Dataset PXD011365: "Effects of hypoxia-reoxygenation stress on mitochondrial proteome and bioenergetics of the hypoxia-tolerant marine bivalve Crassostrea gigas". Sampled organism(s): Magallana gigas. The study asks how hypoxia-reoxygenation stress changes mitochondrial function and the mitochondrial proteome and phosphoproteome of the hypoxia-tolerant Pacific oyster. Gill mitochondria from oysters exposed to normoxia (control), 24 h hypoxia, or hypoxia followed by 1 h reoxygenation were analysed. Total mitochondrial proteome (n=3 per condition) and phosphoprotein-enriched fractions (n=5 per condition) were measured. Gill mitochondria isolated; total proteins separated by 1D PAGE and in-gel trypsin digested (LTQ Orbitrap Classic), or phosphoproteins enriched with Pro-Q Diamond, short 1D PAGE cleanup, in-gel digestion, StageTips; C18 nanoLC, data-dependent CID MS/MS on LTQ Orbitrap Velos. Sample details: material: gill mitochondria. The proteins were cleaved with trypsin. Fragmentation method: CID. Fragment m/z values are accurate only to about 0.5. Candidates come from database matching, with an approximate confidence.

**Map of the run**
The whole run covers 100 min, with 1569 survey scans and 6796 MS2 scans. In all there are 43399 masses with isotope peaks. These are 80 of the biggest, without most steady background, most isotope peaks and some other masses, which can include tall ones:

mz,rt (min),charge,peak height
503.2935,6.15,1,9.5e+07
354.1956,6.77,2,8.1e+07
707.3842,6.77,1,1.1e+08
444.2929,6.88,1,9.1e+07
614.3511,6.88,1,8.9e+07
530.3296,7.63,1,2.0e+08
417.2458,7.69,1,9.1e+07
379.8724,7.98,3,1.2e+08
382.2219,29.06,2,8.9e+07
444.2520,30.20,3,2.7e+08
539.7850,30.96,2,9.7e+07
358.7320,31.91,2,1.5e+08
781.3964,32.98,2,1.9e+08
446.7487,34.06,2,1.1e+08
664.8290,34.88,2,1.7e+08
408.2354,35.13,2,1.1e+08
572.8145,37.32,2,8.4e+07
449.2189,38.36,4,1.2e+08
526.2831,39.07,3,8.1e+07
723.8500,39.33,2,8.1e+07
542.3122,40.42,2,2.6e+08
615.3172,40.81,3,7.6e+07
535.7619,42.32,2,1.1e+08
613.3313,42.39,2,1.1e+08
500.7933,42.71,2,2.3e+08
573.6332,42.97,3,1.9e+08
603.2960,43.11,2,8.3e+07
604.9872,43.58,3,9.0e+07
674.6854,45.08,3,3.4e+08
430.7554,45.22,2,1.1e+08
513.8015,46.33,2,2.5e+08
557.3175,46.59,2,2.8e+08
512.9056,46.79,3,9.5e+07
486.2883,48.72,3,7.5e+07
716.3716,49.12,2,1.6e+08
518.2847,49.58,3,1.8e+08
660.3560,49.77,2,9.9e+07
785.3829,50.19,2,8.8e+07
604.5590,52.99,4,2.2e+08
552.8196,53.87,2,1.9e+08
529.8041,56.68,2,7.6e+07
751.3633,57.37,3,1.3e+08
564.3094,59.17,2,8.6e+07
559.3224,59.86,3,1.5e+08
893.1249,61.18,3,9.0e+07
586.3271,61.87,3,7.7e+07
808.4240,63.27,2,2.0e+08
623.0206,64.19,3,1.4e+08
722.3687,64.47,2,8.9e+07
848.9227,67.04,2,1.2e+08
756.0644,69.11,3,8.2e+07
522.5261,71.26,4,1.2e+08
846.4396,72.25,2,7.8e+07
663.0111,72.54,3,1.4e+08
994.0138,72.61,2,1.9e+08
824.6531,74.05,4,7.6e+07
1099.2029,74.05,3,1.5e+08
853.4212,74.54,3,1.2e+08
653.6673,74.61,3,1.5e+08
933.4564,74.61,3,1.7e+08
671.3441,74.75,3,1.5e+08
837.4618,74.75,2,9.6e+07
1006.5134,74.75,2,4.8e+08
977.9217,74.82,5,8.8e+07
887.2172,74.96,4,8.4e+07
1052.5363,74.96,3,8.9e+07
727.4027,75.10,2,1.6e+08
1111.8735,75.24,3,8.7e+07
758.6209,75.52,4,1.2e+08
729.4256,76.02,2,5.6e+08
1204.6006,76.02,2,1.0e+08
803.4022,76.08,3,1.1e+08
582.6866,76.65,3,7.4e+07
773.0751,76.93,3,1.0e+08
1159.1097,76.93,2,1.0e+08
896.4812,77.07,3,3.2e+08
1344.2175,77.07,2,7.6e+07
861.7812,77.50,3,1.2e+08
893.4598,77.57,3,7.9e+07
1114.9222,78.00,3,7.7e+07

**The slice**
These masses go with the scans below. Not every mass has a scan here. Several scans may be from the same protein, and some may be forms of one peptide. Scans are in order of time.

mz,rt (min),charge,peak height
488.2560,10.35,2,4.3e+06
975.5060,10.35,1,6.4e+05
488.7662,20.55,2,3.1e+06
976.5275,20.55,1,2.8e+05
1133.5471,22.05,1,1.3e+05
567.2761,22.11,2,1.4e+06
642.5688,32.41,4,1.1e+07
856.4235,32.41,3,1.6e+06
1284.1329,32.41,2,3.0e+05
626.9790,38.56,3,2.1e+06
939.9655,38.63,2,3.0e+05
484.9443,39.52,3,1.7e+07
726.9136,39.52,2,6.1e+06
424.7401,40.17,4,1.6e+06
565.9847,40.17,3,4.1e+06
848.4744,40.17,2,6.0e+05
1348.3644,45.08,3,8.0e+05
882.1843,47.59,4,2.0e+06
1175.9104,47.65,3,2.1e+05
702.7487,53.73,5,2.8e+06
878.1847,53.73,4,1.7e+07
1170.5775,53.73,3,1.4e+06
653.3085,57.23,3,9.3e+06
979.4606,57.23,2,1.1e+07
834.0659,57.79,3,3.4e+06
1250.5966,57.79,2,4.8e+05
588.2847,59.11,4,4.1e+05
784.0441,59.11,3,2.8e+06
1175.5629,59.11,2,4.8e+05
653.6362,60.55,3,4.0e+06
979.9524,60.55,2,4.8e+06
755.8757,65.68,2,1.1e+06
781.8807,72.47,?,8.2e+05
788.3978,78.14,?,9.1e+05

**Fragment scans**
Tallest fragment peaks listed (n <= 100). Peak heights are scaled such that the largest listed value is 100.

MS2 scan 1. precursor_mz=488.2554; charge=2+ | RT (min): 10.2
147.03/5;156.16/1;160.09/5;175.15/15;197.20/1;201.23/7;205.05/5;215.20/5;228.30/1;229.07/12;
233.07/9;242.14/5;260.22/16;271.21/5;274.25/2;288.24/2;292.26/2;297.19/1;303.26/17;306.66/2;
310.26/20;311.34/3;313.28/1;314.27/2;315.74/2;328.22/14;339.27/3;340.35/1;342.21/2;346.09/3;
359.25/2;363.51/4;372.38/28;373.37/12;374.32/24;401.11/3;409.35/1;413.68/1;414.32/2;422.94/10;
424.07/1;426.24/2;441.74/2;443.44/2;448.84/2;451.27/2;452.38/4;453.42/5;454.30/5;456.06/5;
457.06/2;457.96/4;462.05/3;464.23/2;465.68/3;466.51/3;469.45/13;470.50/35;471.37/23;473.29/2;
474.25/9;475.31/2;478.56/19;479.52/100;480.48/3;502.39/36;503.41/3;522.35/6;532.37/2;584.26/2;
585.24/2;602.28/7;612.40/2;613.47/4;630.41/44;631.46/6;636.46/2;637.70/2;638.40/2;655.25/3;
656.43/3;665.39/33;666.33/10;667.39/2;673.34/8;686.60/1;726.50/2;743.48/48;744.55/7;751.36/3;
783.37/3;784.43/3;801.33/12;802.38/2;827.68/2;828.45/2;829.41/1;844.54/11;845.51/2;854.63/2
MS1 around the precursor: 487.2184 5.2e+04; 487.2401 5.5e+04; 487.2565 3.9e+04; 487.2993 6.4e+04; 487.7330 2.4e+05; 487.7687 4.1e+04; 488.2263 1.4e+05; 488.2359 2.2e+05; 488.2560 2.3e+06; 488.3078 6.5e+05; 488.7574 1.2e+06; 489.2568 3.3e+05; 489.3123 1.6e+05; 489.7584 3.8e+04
Labelled peaks:
  479.52 parent-H2O++
  743.48 y6
  630.41 y5
  502.39 y4
  372.38 y6++
  374.32 y3
  303.26 y2
  175.15 y1
  328.22 b3-H2O
  801.33 b7
  844.54 y7
  422.94 y7++
  233.07 b2
  474.25 b4
  673.34 b6
  602.28 b5
  744.55 y6 isotope
  631.46 y5 isotope
  215.20 b2-H2O
  503.41 y4 isotope
  656.43 b6-NH3
  783.37 b7-H2O
  802.38 b7 isotope
  584.26 b5-H2O
  612.40 y5-H2O
  475.31 b4 isotope
  845.51 y7 isotope
Top candidate: MTLQQAQR
Estimated probability: 99%

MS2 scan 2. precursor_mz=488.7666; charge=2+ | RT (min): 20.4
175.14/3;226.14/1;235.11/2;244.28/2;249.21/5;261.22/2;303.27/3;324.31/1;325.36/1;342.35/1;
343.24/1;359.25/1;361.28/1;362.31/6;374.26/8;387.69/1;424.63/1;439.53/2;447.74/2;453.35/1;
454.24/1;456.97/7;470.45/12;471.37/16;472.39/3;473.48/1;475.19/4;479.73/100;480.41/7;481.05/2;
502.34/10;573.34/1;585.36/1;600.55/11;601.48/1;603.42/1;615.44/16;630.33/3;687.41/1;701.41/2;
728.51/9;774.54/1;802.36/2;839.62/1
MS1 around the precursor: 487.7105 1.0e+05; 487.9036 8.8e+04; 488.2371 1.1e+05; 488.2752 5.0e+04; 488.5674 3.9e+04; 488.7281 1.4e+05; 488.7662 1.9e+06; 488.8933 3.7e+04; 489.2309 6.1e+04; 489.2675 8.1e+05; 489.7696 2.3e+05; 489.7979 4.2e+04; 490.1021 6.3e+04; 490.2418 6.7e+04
Labelled peaks:
  479.73 parent-H2O++
  615.44 y5
  502.34 y4
  728.51 y6
  374.26 y3
  362.31 b3
  249.21 b2
  475.19 b4
  175.14 y1
  303.27 y2
  802.36 b7
Top candidate: M(ox)TLLQAQR
Estimated probability: 99%

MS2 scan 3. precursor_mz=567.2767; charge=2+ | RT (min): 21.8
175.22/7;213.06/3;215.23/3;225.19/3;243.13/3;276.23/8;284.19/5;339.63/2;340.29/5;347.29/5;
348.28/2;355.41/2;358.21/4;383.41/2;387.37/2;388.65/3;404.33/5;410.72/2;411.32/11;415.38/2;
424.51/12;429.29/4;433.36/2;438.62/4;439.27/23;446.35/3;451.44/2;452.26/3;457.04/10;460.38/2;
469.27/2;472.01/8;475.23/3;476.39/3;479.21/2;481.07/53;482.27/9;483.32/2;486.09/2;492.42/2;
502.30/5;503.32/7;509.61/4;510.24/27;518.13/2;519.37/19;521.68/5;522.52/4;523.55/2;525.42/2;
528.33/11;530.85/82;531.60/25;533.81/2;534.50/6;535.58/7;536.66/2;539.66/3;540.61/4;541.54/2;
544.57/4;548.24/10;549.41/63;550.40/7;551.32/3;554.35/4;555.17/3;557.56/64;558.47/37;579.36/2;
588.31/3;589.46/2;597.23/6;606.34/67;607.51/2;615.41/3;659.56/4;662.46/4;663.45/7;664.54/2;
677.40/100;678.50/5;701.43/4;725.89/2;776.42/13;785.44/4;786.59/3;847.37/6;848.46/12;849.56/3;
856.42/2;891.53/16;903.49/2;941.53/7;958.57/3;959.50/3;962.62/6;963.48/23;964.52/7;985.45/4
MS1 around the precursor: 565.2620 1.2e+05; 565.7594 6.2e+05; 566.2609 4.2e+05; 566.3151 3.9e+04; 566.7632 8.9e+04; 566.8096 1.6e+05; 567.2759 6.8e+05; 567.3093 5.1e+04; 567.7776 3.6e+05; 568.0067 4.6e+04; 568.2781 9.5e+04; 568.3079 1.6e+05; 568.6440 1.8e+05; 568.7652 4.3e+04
Labelled peaks:
  677.40 y6
  606.34 y5
  510.24 b5-H2O
  439.27 b4-H2O
  519.37 y4
  891.53 y8
  776.42 y7
  528.33 b5
  276.23 y2
  941.53 b9-H2O
  175.22 y1
  340.29 b3-H2O
  678.50 y6 isotope
  502.30 y4-NH3
  404.33 y3
  358.21 b3
  429.29 a4
  588.31 y5-H2O
  215.23 a2
  959.50 b9
  615.41 b6
  243.13 b2
  225.19 b2-H2O
  607.51 y5 isotope
Top candidate: ELDVASDQTR
Estimated probability: 99%

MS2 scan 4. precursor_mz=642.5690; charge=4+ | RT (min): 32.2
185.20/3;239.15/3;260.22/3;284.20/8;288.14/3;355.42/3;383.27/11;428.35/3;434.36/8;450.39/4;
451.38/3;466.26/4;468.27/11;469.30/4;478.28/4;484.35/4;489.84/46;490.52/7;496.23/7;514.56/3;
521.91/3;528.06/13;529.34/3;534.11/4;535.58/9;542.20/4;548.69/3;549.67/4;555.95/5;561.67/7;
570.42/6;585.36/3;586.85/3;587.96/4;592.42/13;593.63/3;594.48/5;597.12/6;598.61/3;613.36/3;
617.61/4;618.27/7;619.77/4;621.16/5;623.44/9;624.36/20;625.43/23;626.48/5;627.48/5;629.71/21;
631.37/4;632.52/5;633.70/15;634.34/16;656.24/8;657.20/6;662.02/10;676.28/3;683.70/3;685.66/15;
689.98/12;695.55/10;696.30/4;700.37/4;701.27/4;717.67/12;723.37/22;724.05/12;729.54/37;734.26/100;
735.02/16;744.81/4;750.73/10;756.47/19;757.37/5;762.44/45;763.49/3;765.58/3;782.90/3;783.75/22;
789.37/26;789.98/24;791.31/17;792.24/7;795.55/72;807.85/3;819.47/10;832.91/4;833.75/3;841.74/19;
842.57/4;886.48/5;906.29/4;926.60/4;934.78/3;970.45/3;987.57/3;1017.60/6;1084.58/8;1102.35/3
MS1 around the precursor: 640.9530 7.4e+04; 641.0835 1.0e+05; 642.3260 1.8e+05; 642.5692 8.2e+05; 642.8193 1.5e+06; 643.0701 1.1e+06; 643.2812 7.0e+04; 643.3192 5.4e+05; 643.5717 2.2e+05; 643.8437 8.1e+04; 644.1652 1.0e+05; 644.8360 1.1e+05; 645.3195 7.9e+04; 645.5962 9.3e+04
Labelled peaks:
  734.26 y14++
  489.84 y14+++
  762.44 y22+++
  841.74 y16++
  791.31 y15++
  685.66 y13++
  383.27 b4
  695.55 y20+++
  819.47 y7
  662.02 y19+++
  535.58 y9++
  623.44 y18+++
  284.20 b3
  886.48 b9
  484.35 b5
  585.36 b6
  987.57 b10
  185.20 b2
Top candidate: IAVVTTDGETNPGGADSYTKEEGKK
Estimated probability: 99%

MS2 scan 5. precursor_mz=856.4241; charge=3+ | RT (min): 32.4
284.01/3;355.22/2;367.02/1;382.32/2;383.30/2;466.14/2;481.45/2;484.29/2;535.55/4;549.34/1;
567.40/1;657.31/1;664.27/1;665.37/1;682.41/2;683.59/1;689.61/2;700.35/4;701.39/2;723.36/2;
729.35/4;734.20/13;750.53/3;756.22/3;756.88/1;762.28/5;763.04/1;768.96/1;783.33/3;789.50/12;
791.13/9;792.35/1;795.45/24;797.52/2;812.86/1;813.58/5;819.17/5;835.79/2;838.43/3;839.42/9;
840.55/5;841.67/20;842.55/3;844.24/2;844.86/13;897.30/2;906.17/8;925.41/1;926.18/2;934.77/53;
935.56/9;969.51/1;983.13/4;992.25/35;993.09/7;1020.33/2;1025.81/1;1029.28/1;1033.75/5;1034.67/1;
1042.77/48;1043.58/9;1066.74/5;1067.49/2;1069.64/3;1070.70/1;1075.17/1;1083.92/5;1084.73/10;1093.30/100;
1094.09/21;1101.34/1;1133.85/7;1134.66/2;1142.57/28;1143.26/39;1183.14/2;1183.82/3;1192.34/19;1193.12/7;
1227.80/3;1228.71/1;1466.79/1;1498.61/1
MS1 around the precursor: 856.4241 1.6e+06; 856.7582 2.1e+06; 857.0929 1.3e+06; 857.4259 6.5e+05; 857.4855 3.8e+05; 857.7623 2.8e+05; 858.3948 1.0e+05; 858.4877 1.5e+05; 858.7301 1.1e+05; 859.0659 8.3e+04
The same neutral mass as scan 4, in a different charge state and at about the same time. Recurring here: that scan's b3, y9++, y14++, y15++, y16++ and y22+++.
Labelled peaks:
  1093.30 y21++
  934.77 y18++
  1042.77 y20++
  992.25 y19++
  1142.57 y22++
  795.45 y23+++
  841.67 y16++
  1192.34 y23++
  734.20 y14++
  789.50 y23-NH3+++ or y23-H2O+++
  791.13 y15++
  906.17 y17++
  762.28 y22+++
  535.55 y9++
  983.13 y19-H2O++
  1227.80 y24++
  284.01 b3
  1069.64 y9
  682.41 b7-H2O
  1183.14 y23-H2O++
  1070.70 y9 isotope
  683.59 b7-H2O isotope
Top candidate: IAVVTTDGETNPGGADSYTKEEGKK
Estimated probability: 99%

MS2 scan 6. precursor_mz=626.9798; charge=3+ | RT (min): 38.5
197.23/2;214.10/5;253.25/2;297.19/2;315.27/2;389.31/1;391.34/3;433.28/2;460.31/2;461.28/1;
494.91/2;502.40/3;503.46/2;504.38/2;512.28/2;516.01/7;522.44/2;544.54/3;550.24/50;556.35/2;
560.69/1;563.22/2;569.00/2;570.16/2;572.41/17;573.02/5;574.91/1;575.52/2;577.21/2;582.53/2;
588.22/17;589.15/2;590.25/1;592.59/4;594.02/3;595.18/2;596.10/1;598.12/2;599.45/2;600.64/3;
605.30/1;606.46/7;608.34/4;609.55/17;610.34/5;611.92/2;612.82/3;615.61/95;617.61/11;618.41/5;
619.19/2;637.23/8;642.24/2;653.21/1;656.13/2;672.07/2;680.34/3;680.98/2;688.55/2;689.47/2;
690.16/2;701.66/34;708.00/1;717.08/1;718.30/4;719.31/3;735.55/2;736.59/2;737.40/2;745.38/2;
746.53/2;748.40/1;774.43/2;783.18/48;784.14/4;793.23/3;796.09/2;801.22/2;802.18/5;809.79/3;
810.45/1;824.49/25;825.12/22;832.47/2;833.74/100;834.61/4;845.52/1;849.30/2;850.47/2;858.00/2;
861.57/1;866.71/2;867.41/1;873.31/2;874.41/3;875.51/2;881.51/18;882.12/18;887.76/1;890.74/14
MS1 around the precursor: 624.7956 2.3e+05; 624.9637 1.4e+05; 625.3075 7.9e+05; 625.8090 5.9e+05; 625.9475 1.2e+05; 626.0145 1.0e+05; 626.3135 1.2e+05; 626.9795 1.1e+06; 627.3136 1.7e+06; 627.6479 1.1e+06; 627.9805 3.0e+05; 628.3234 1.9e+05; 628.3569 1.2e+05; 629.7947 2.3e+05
Labelled peaks:
  833.74 y13++
  783.18 y12++
  701.66 y11++
  824.49 y13-H2O++
  881.51 y14-H2O++
  572.41 y9++
  588.22 y14-H2O+++
  890.74 y14++
  516.01 y8++
  214.10 b2
  718.30 b6-H2O
  502.40 y4
  874.41 y7
  689.47 b11++
  460.31 b4-H2O
  297.19 b3-H2O
  875.51 y7 isotope
Top candidate: VNTYEELRENELQNK
Estimated probability: 99%

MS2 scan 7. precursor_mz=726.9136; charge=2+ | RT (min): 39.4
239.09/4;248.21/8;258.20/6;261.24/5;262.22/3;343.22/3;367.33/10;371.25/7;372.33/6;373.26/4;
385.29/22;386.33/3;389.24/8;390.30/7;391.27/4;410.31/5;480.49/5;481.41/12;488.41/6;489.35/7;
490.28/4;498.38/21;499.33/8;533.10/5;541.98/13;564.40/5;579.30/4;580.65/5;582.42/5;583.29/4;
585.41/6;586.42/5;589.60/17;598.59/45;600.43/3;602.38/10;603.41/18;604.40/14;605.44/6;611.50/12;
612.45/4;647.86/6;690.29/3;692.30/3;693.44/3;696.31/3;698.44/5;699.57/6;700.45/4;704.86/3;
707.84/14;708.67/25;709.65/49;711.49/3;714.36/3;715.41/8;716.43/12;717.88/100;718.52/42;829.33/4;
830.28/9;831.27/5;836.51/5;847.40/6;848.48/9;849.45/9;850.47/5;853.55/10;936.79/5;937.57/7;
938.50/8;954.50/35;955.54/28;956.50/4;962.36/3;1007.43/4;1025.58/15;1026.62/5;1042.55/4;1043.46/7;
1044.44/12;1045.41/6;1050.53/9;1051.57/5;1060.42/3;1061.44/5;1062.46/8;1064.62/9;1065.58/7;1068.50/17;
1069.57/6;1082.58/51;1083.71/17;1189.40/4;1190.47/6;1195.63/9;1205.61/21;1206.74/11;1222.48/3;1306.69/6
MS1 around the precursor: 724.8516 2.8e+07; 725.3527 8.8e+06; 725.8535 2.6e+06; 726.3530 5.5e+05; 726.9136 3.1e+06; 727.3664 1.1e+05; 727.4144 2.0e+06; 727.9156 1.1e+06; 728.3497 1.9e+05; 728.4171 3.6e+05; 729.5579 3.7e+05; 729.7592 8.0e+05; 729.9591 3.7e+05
Labelled peaks:
  717.88 parent-H2O++
  1082.58 y10
  598.59 y11++
  954.50 y8
  385.29 y3
  498.38 y4
  1205.61 b12
  603.41 b12++
  1083.71 y10 isotope
  1068.50 b11
  1025.58 y9
  541.98 y10++
  481.41 b6-H2O or y4-NH3
  611.50 y5
  1206.74 b12 isotope
  367.33 y3-H2O
  853.55 y7
  1050.53 b11-H2O
  1064.62 y10-H2O
  1195.63 y11
  938.50 b10-NH3
  248.21 y2
  371.25 b4
  1306.69 b13
  258.20 b3
  1069.57 b11 isotope
  1026.62 y9 isotope
  582.42 b7-H2O
  836.51 y7-NH3
  410.31 b5-H2O
  612.45 y5 isotope
  386.33 y3 isotope
  711.49 b8-NH3
  600.43 b7
  343.22 a4
Top candidate: TGVLGATQNIIHTK
Estimated probability: 99%

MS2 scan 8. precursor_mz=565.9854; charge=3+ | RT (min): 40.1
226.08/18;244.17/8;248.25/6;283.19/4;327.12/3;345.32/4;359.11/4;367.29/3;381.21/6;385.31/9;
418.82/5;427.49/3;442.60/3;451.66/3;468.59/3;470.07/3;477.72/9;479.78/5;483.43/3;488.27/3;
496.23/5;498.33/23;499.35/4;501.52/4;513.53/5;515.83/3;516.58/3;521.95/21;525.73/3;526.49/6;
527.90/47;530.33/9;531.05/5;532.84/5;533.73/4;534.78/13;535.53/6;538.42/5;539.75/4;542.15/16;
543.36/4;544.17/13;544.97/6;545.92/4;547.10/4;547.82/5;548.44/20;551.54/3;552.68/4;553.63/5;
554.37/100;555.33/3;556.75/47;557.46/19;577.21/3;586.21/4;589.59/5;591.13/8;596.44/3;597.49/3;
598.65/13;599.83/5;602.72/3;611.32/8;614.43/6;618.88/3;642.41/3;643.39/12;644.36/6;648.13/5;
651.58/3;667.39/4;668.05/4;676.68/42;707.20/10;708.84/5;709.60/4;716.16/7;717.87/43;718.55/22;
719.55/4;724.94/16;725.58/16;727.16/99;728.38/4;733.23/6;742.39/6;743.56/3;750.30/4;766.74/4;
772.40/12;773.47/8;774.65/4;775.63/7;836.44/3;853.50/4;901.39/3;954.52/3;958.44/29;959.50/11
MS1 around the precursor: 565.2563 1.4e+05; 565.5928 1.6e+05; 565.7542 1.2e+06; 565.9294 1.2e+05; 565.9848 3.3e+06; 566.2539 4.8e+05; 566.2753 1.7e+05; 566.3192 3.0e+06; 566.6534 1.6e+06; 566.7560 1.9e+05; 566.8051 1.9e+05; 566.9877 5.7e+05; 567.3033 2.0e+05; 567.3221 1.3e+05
Compared with scan 7, the neutral mass is about 243.12 Da heavier. Recurring here: that scan's y2, y3, y4, y7, y10++ and y11++. Moved by the same mass, divided by the ion's charge: scan 7's b4 to 614.43 (b6 here), b12++ to 724.94 (b14++ here).
Labelled peaks:
  727.16 y14++
  527.90 y15+++
  676.68 y13++
  498.33 y4
  226.08 b2-H2O
  724.94 b14++
  542.15 y10++
  725.58 y6
  598.65 y11++
  643.39 a7
  385.31 y3
  244.17 b2
  614.43 b6
  248.25 y2
  742.39 b8
  499.35 y4 isotope
  853.50 y7
  345.32 b3
  743.56 b8 isotope
Top candidate: DKTGVLGATQNIIHTK
Estimated probability: 99%

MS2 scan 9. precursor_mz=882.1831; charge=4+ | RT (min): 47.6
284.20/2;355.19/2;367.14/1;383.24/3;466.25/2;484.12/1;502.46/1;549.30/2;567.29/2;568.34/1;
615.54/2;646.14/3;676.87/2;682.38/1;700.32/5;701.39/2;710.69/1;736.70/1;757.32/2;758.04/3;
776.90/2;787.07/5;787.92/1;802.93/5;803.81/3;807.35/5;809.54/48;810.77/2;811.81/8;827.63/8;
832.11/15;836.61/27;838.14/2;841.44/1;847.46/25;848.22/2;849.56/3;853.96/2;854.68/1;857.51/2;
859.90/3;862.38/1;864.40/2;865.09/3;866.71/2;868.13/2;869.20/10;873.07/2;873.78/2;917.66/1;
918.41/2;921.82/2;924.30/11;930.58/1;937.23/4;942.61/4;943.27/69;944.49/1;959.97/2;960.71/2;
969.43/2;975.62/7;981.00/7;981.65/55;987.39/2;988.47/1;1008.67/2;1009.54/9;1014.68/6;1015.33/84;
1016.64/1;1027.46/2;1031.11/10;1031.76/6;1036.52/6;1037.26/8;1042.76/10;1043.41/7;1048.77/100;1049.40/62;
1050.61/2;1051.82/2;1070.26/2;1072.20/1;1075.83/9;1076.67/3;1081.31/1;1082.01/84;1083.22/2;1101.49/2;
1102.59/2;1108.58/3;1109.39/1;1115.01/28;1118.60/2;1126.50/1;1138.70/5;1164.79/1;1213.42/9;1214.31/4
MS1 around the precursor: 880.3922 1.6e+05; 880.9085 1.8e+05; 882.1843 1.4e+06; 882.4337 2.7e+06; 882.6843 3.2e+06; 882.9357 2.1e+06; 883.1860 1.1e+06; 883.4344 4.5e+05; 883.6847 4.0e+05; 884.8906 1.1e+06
Labelled peaks:
  1048.77 y29+++
  943.27 y26+++
  809.54 y22+++
  1115.01 y31+++
  847.46 y23+++
  1042.76 y29-H2O+++
  1213.42 y22++
  1014.68 y17++
  700.32 b7
  383.24 b4
  987.39 b10
  567.29 b6-H2O
  466.25 b5-H2O
  1101.49 b11
  284.20 b3
  757.32 b8
  701.39 b7 isotope
  988.47 b10 isotope
Top candidate: IAVVTTDGETNPGGADSYTKEEGKEM(ox)TLLQAQR
Estimated probability: 99%

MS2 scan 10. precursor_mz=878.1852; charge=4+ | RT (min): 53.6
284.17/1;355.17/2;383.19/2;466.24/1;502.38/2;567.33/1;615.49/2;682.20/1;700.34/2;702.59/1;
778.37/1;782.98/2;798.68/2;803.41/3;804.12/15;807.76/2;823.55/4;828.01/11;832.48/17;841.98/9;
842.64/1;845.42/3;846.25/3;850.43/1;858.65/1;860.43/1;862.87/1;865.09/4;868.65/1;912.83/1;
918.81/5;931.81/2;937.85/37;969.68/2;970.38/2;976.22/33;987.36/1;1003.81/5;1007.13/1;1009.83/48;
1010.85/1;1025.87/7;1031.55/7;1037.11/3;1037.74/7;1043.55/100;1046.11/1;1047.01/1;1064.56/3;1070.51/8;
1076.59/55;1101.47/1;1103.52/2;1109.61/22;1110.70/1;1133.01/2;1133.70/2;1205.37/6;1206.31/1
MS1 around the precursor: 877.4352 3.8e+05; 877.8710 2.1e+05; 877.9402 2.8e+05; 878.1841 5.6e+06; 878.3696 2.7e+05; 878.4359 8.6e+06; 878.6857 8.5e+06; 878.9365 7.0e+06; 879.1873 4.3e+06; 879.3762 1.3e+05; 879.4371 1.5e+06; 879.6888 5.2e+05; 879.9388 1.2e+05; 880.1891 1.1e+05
Relative to scan 9, this peptide measures about 15.99 Da lighter. Recurring here: that scan's b7. Shifted by that mass, divided by the ion's charge: scan 9's y22++ to 1205.37, y22+++ to 804.12, y23+++ to 841.98, y26+++ to 937.85, y29+++ to 1043.55.
Labelled peaks:
  1043.55 y29+++
  1076.59 y30+++
  1009.83 y28+++
  937.85 y26+++
  976.22 y27+++
  1109.61 b22-H2O++ or y31+++
  804.12 y22+++
  841.98 y23+++
  1205.37 y22++
  700.34 b7
  615.49 y5
  502.38 y4
Top candidate: IAVVTTDGETNPGGADSYTKEEGKEMTLLQAQR
Estimated probability: 99%

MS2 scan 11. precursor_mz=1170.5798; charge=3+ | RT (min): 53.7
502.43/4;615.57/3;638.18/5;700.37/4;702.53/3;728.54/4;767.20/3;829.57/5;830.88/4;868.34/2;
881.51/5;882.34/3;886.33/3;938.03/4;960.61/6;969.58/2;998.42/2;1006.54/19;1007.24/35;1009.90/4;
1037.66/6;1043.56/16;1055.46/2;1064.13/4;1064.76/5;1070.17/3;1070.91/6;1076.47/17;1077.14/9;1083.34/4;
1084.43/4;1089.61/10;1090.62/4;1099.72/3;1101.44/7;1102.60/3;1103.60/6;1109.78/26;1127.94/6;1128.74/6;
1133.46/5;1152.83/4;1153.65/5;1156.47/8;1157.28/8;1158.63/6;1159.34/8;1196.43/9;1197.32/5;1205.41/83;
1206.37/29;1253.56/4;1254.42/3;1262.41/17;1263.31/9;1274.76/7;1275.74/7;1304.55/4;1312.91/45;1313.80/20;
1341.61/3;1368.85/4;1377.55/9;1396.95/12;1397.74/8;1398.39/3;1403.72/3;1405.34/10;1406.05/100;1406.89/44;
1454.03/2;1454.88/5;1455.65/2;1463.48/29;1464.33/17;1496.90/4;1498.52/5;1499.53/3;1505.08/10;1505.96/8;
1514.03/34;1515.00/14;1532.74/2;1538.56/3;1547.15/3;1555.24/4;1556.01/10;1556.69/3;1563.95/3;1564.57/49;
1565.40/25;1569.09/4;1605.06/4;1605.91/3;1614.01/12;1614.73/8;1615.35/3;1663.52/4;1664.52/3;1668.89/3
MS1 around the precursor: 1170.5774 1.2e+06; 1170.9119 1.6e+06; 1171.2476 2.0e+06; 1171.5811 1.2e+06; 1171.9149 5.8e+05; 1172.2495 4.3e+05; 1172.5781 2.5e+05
Same neutral mass as scan 10, at another charge and at about the same time. Recurring here: scan 10's b7, y22++, y29+++ and y30+++.
Labelled peaks:
  1406.05 y26++
  1205.41 y22++
  1564.57 y29++
  1312.91 y24++
  1514.03 y28++
  1463.48 y27++
  1006.54 y17++
  1262.41 y23++
  1076.47 y30+++
  1043.56 y29+++
  1396.95 y26-H2O++
  1614.01 y30++
  1089.61 y9
  1505.08 b29++ or y28-H2O++
  1377.55 y25++
  1156.47 y21++
  1274.76 y11
  1101.44 b11
  960.61 y8
  829.57 y7
  1663.52 y31++
  700.37 b7
  728.54 y6
  1090.62 y9 isotope
  1403.72 y12
  886.33 b9
  1102.60 b11 isotope
  1099.72 y19++
  1532.74 y13
Top candidate: IAVVTTDGETNPGGADSYTKEEGKEMTLLQAQR
Estimated probability: 99%

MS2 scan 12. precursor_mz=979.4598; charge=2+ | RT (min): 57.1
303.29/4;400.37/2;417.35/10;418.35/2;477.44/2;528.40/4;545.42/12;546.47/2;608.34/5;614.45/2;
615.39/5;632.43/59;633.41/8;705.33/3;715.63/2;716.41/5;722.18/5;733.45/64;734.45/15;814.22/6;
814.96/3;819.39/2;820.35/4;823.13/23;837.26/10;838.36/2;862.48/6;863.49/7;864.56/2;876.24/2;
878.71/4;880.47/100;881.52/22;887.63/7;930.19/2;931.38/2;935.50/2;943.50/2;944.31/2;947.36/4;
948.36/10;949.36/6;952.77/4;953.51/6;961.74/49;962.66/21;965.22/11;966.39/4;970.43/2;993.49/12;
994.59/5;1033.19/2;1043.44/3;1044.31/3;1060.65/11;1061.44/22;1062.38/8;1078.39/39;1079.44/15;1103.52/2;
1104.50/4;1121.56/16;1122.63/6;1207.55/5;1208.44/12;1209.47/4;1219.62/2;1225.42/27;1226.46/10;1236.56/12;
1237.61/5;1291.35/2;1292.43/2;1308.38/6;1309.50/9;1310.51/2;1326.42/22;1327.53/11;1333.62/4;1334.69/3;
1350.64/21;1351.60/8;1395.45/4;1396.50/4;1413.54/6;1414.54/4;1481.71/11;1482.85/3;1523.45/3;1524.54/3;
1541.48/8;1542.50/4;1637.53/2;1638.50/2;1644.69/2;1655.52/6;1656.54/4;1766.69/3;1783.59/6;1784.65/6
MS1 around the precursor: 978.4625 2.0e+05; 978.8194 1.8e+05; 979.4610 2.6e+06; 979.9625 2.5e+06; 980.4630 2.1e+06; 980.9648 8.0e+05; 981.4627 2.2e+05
Labelled peaks:
  880.47 y8
  733.45 y7
  632.43 y6
  1078.39 b9
  1225.42 b10
  823.13 y14++
  1061.44 b9-NH3
  881.52 y8 isotope
  1326.42 b11
  1350.64 y12
  1121.56 y10
  1079.44 b9 isotope
  734.45 y7 isotope
  1208.44 b10-NH3
  545.42 y5
  1236.56 y11
  993.49 y9
  1060.65 b9-H2O
  965.22 b8
  1327.53 b11 isotope
  1481.71 y13
  1226.46 b10 isotope
  948.36 b8-NH3
  837.26 b7
  417.35 y4
  1309.50 b11-NH3
  1351.60 y12 isotope
  1062.38 b9-NH3 isotope
  633.41 y6 isotope
  863.49 y8-NH3
  887.63 y15++
  1413.54 b12
  862.48 y8-H2O
  949.36 b8-NH3 isotope
  1122.63 y10 isotope
  1237.61 y11 isotope
  608.34 b5
  722.18 b6
  615.39 y6-NH3
  716.41 y7-NH3
  994.59 y9 isotope
  1207.55 b10-H2O
  1104.50 y10-NH3
  1209.47 b10-NH3 isotope
  1333.62 y12-NH3
  947.36 b8-H2O
  1414.54 b12 isotope
  966.39 b8 isotope
  303.29 y3
  820.35 b7-NH3
  1482.85 y13 isotope
  1766.69 b16-NH3
  1334.69 y12-NH3 isotope
  705.33 b6-NH3
  970.43 parent-H2O++
  1310.51 b11-NH3 isotope
  838.36 b7 isotope
  864.56 y8-NH3 isotope
  819.39 b7-H2O
  1103.52 y10-H2O
  546.47 y5 isotope
  418.35 y4 isotope
Top candidate: ALEYMNDQIFTSQNGAR
Estimated probability: 99%

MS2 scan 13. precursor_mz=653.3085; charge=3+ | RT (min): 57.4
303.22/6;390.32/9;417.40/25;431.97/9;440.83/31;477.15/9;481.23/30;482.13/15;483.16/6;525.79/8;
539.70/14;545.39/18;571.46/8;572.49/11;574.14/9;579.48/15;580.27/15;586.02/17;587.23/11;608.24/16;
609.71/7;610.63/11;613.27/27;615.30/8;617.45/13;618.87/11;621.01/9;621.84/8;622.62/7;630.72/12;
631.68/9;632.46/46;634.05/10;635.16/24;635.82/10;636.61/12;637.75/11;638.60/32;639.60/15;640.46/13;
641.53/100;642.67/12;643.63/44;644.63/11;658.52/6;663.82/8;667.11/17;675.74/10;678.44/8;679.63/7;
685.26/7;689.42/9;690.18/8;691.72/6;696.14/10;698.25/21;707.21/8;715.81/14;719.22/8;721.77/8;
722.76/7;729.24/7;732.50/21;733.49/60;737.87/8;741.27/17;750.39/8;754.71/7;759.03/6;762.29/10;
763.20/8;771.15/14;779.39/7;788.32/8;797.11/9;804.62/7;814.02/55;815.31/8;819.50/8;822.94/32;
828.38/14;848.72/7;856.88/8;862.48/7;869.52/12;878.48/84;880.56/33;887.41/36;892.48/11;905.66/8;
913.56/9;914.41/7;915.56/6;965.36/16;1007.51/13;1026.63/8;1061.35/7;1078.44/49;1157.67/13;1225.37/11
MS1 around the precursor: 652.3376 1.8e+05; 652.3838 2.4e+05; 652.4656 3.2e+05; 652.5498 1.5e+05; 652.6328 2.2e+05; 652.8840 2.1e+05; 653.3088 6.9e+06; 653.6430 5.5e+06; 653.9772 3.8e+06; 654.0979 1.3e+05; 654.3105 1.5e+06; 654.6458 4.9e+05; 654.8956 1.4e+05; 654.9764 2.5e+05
Same neutral mass as scan 12, at another charge and at about the same time. Recurring here: scan 12's y3, y4, y5, y6, y7, y8, y14++ and y15++.
Labelled peaks:
  733.49 y7
  1078.44 b9
  632.46 y6
  887.41 y15++
  880.56 y8
  822.94 y14++
  440.83 y8++
  417.40 y4
  545.39 y5
  965.36 b8
  608.24 b5
  828.38 b14++
  892.48 b16++
  618.87 y11++
  477.15 b4
  819.50 b7-H2O or b14-H2O++
  663.82 b11++
  862.48 y8-H2O
  303.22 y3
Top candidate: ALEYMNDQIFTSQNGAR
Estimated probability: 99%

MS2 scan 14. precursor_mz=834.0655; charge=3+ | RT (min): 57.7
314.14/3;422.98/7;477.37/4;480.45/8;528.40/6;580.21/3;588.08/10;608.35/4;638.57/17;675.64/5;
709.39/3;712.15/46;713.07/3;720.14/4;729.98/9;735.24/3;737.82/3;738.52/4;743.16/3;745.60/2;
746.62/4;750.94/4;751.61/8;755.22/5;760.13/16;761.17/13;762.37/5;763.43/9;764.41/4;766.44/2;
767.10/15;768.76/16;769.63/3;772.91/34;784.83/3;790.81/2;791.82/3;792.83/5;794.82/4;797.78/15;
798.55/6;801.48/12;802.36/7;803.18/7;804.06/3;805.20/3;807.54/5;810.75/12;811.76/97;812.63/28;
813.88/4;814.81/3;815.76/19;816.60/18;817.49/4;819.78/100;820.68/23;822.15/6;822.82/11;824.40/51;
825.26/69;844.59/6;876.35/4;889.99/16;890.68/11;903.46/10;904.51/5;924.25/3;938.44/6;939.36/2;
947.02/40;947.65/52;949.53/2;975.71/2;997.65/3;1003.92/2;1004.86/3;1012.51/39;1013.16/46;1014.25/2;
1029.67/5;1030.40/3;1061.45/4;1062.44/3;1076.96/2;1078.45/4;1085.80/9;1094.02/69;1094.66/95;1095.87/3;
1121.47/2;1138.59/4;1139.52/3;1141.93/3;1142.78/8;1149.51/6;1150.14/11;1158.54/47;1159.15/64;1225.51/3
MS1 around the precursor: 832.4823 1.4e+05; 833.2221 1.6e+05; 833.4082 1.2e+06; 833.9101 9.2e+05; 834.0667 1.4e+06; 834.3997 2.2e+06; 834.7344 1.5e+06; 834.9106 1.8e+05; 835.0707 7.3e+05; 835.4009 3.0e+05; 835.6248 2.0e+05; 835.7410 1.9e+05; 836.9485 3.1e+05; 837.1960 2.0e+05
Compared with scan 12, this peptide measures about 542.27 Da heavier. Shared peaks include scan 12's b5, b9 and b10. Shifted by that mass, divided by the ion's charge: scan 12's y14++ to 1094.02 (y19++ here), y15++ to 1158.54 (y20++ here).
Labelled peaks:
  819.78 b14-H2O++
  1094.02 y19++
  1158.54 y20++
  712.15 y13++
  947.02 y17++
  1012.51 y18++
  772.91 y20+++
  638.57 y12++
  768.76 y14++
  889.99 y16++
  810.75 y21+++
  588.08 y11++
  729.98 y19+++
  1085.80 b19++ or y19-NH3++
  480.45 y9++
  844.59 y8
  477.37 b4
  608.35 b5
  1078.45 b9
  1225.51 b10
Top candidate: ALEYMNDQIFTSQN(deam)GARNDAIK
Estimated probability: 85%
Other candidates: ALEYMNDQIFTSQNGARN(deam)DAIK (5%)
The doubt is over which residue is modified.

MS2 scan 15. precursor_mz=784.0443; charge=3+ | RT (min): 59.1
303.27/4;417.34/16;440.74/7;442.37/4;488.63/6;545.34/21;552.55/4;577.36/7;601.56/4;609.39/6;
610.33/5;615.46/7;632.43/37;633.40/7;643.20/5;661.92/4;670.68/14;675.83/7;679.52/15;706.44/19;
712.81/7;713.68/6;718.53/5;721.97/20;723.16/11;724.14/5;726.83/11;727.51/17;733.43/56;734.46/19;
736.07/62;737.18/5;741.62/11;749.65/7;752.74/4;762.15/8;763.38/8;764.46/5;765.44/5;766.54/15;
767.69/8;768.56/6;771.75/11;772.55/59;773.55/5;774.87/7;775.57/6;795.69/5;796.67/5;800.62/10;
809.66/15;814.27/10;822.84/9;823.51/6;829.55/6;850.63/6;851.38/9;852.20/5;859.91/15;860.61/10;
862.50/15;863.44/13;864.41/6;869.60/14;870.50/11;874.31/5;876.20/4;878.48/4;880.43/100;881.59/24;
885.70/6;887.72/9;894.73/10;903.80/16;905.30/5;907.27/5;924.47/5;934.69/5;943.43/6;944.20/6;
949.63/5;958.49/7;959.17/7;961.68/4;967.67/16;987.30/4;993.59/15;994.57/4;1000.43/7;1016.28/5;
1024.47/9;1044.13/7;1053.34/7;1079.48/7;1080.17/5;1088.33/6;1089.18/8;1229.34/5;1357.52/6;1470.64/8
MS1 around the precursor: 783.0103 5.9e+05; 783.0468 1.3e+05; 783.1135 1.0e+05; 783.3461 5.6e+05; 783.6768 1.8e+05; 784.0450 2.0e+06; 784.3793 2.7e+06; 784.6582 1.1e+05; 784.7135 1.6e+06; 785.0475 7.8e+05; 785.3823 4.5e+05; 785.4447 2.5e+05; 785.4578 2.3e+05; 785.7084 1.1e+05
Compared with scan 12, this peptide measures about 392.21 Da heavier. Shared peaks include scan 12's y4, y5, y6, y7, y8, y9, y14++ and y15++.
Labelled peaks:
  880.43 y8
  736.07 b12++
  733.43 y7
  632.43 y6
  881.59 y8 isotope
  545.34 y5
  706.44 b6
  734.46 y7 isotope
  903.80 b15++
  967.67 b16++
  417.34 y4
  809.66 b13++
  862.50 y8-H2O
  859.91 b14++
  993.59 y9
  679.52 b11++
  869.60 b7
  741.62 y13++
  726.83 b12-H2O++
  800.62 b13-H2O++
  894.73 b15-H2O++
  887.72 y15++
  822.84 y14++
  1024.47 b17++
  577.36 b5
  633.40 y6 isotope
  440.74 y8++
  944.20 y16++
  303.27 y3
  994.57 y9 isotope
Top candidate: TYKALEYMNDQIFTSQNGAR
Estimated probability: 99%

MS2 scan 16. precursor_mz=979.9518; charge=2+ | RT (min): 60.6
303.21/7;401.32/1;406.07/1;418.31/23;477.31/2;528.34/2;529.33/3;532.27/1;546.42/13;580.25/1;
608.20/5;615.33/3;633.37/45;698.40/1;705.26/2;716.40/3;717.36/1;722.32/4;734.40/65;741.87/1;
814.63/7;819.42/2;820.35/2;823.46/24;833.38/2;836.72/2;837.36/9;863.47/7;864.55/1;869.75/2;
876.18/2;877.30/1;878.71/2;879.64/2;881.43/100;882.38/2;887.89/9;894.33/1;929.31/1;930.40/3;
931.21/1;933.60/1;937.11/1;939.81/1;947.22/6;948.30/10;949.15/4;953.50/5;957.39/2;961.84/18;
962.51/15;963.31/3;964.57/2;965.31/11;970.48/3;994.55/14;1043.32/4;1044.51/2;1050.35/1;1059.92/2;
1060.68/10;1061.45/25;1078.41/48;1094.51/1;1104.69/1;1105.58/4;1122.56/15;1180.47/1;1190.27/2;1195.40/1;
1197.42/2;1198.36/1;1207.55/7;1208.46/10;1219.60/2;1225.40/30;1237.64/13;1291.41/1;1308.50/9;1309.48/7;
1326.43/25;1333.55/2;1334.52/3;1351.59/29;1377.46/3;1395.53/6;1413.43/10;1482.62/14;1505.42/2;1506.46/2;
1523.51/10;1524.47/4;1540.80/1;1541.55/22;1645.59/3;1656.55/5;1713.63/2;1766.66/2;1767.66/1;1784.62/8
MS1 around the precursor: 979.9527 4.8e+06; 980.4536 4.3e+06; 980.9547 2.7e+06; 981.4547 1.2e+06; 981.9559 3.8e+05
Against scan 12, the neutral mass is about 0.98 Da heavier. Shared peaks include scan 12's b8, b9, b10, b11, b12, y3, y14++ and y15++.
Labelled peaks:
  881.43 y8
  734.40 y7
  1078.41 b9
  633.37 y6
  1225.40 b10
  1351.59 y12
  1326.43 b11
  1061.45 b9-NH3
  823.46 y14++
  418.31 y4
  1541.55 b13
  1122.56 y10
  1482.62 y13
  994.55 y9
  1237.64 y11
  546.42 y5
  965.31 b8
  1413.43 b12
  1523.51 b13-H2O
  948.30 b8-NH3
  1208.46 b10-NH3
  1308.50 b11-H2O
  887.89 y15++
  837.36 b7
  1784.62 b16
  863.47 y8-H2O
  1207.55 b10-H2O
  303.21 y3
  947.22 b8-H2O
  1395.53 b12-H2O
  608.20 b5
  1656.55 b14
  1524.47 b13-H2O isotope
  1105.58 y10-NH3
  722.32 b6
  949.15 b8-NH3 isotope
  529.33 y5-NH3
  615.33 y6-H2O
  1334.52 y12-NH3
  1645.59 y14
  716.40 y7-H2O
  1333.55 y12-H2O
  1713.63 b15
  820.35 b7-NH3
  819.42 b7-H2O
  705.26 b6-NH3
  528.34 y5-H2O
  882.38 y8 isotope
  864.55 y8-H2O isotope
Top candidate: ALEYMNDQIFTSQN(deam)GAR
Estimated probability: 99%

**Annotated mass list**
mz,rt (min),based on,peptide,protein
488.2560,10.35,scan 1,MTLQQAQR,a variant or close relative of VWFA domain-containing protein (A0A8W8KFI3)
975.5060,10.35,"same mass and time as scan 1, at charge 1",MTLQQAQR,a variant or close relative of VWFA domain-containing protein (A0A8W8KFI3)
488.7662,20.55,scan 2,M(ox)TLLQAQR,VWFA domain-containing protein (A0A8W8KFI3)
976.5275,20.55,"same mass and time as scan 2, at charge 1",M(ox)TLLQAQR,VWFA domain-containing protein (A0A8W8KFI3)
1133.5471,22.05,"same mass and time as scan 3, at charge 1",ELDVASDQTR,a variant or close relative of VWFA domain-containing protein (A0A8W8KFI3)
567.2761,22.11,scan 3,ELDVASDQTR,a variant or close relative of VWFA domain-containing protein (A0A8W8KFI3)
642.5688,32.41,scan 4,IAVVTTDGETNPGGADSYTKEEGKK,a variant or close relative of VWFA domain-containing protein (A0A8W8KFI3)
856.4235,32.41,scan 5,IAVVTTDGETNPGGADSYTKEEGKK,a variant or close relative of VWFA domain-containing protein (A0A8W8KFI3)
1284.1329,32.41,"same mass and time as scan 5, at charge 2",IAVVTTDGETNPGGADSYTKEEGKK,a variant or close relative of VWFA domain-containing protein (A0A8W8KFI3)
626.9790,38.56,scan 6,VNTYEELRENELQNK,a variant or close relative of VWFA domain-containing protein (A0A8W8KFI3)
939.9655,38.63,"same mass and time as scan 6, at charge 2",VNTYEELRENELQNK,a variant or close relative of VWFA domain-containing protein (A0A8W8KFI3)
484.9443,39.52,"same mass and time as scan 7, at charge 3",TGVLGATQNIIHTK,VWFA domain-containing protein (A0A8W8KFI3)
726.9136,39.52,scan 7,TGVLGATQNIIHTK,VWFA domain-containing protein (A0A8W8KFI3)
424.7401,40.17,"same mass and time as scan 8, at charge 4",DKTGVLGATQNIIHTK,VWFA domain-containing protein (A0A8W8KFI3)
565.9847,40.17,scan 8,DKTGVLGATQNIIHTK,VWFA domain-containing protein (A0A8W8KFI3)
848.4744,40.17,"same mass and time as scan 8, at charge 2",DKTGVLGATQNIIHTK,VWFA domain-containing protein (A0A8W8KFI3)
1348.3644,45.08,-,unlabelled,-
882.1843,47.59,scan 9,IAVVTTDGETNPGGADSYTKEEGKEM(ox)TLLQAQR,VWFA domain-containing protein (A0A8W8KFI3)
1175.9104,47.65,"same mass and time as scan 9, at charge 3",IAVVTTDGETNPGGADSYTKEEGKEM(ox)TLLQAQR,VWFA domain-containing protein (A0A8W8KFI3)
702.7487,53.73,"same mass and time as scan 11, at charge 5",IAVVTTDGETNPGGADSYTKEEGKEMTLLQAQR,VWFA domain-containing protein (A0A8W8KFI3)
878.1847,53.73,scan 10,IAVVTTDGETNPGGADSYTKEEGKEMTLLQAQR,VWFA domain-containing protein (A0A8W8KFI3)
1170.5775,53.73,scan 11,IAVVTTDGETNPGGADSYTKEEGKEMTLLQAQR,VWFA domain-containing protein (A0A8W8KFI3)
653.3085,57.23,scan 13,ALEYMNDQIFTSQNGAR,VWFA domain-containing protein (A0A8W8KFI3)
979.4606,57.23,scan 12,ALEYMNDQIFTSQNGAR,VWFA domain-containing protein (A0A8W8KFI3)
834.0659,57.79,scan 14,ALEYMNDQIFTSQN(deam)GARNDAIK (site uncertain),VWFA domain-containing protein (A0A8W8KFI3)
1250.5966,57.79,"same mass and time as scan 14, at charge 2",ALEYMNDQIFTSQN(deam)GARNDAIK (site uncertain),VWFA domain-containing protein (A0A8W8KFI3)
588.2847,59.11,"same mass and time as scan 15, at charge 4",TYKALEYMNDQIFTSQNGAR,VWFA domain-containing protein (A0A8W8KFI3)
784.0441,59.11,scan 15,TYKALEYMNDQIFTSQNGAR,VWFA domain-containing protein (A0A8W8KFI3)
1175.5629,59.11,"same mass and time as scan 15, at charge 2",TYKALEYMNDQIFTSQNGAR,VWFA domain-containing protein (A0A8W8KFI3)
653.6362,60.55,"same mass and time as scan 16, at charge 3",ALEYMNDQIFTSQN(deam)GAR,VWFA domain-containing protein (A0A8W8KFI3)
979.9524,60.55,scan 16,ALEYMNDQIFTSQN(deam)GAR,VWFA domain-containing protein (A0A8W8KFI3)
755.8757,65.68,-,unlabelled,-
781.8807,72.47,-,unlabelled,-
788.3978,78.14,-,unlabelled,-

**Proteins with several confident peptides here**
- Scans 1, 2, 3, 4, 5, 6, 7, 8, 9, 10, 11, 12, 13, 14, 15 and 16: 11 peptides of VWFA domain-containing protein (A0A8W8KFI3, Magallana gigas) or of its close relatives.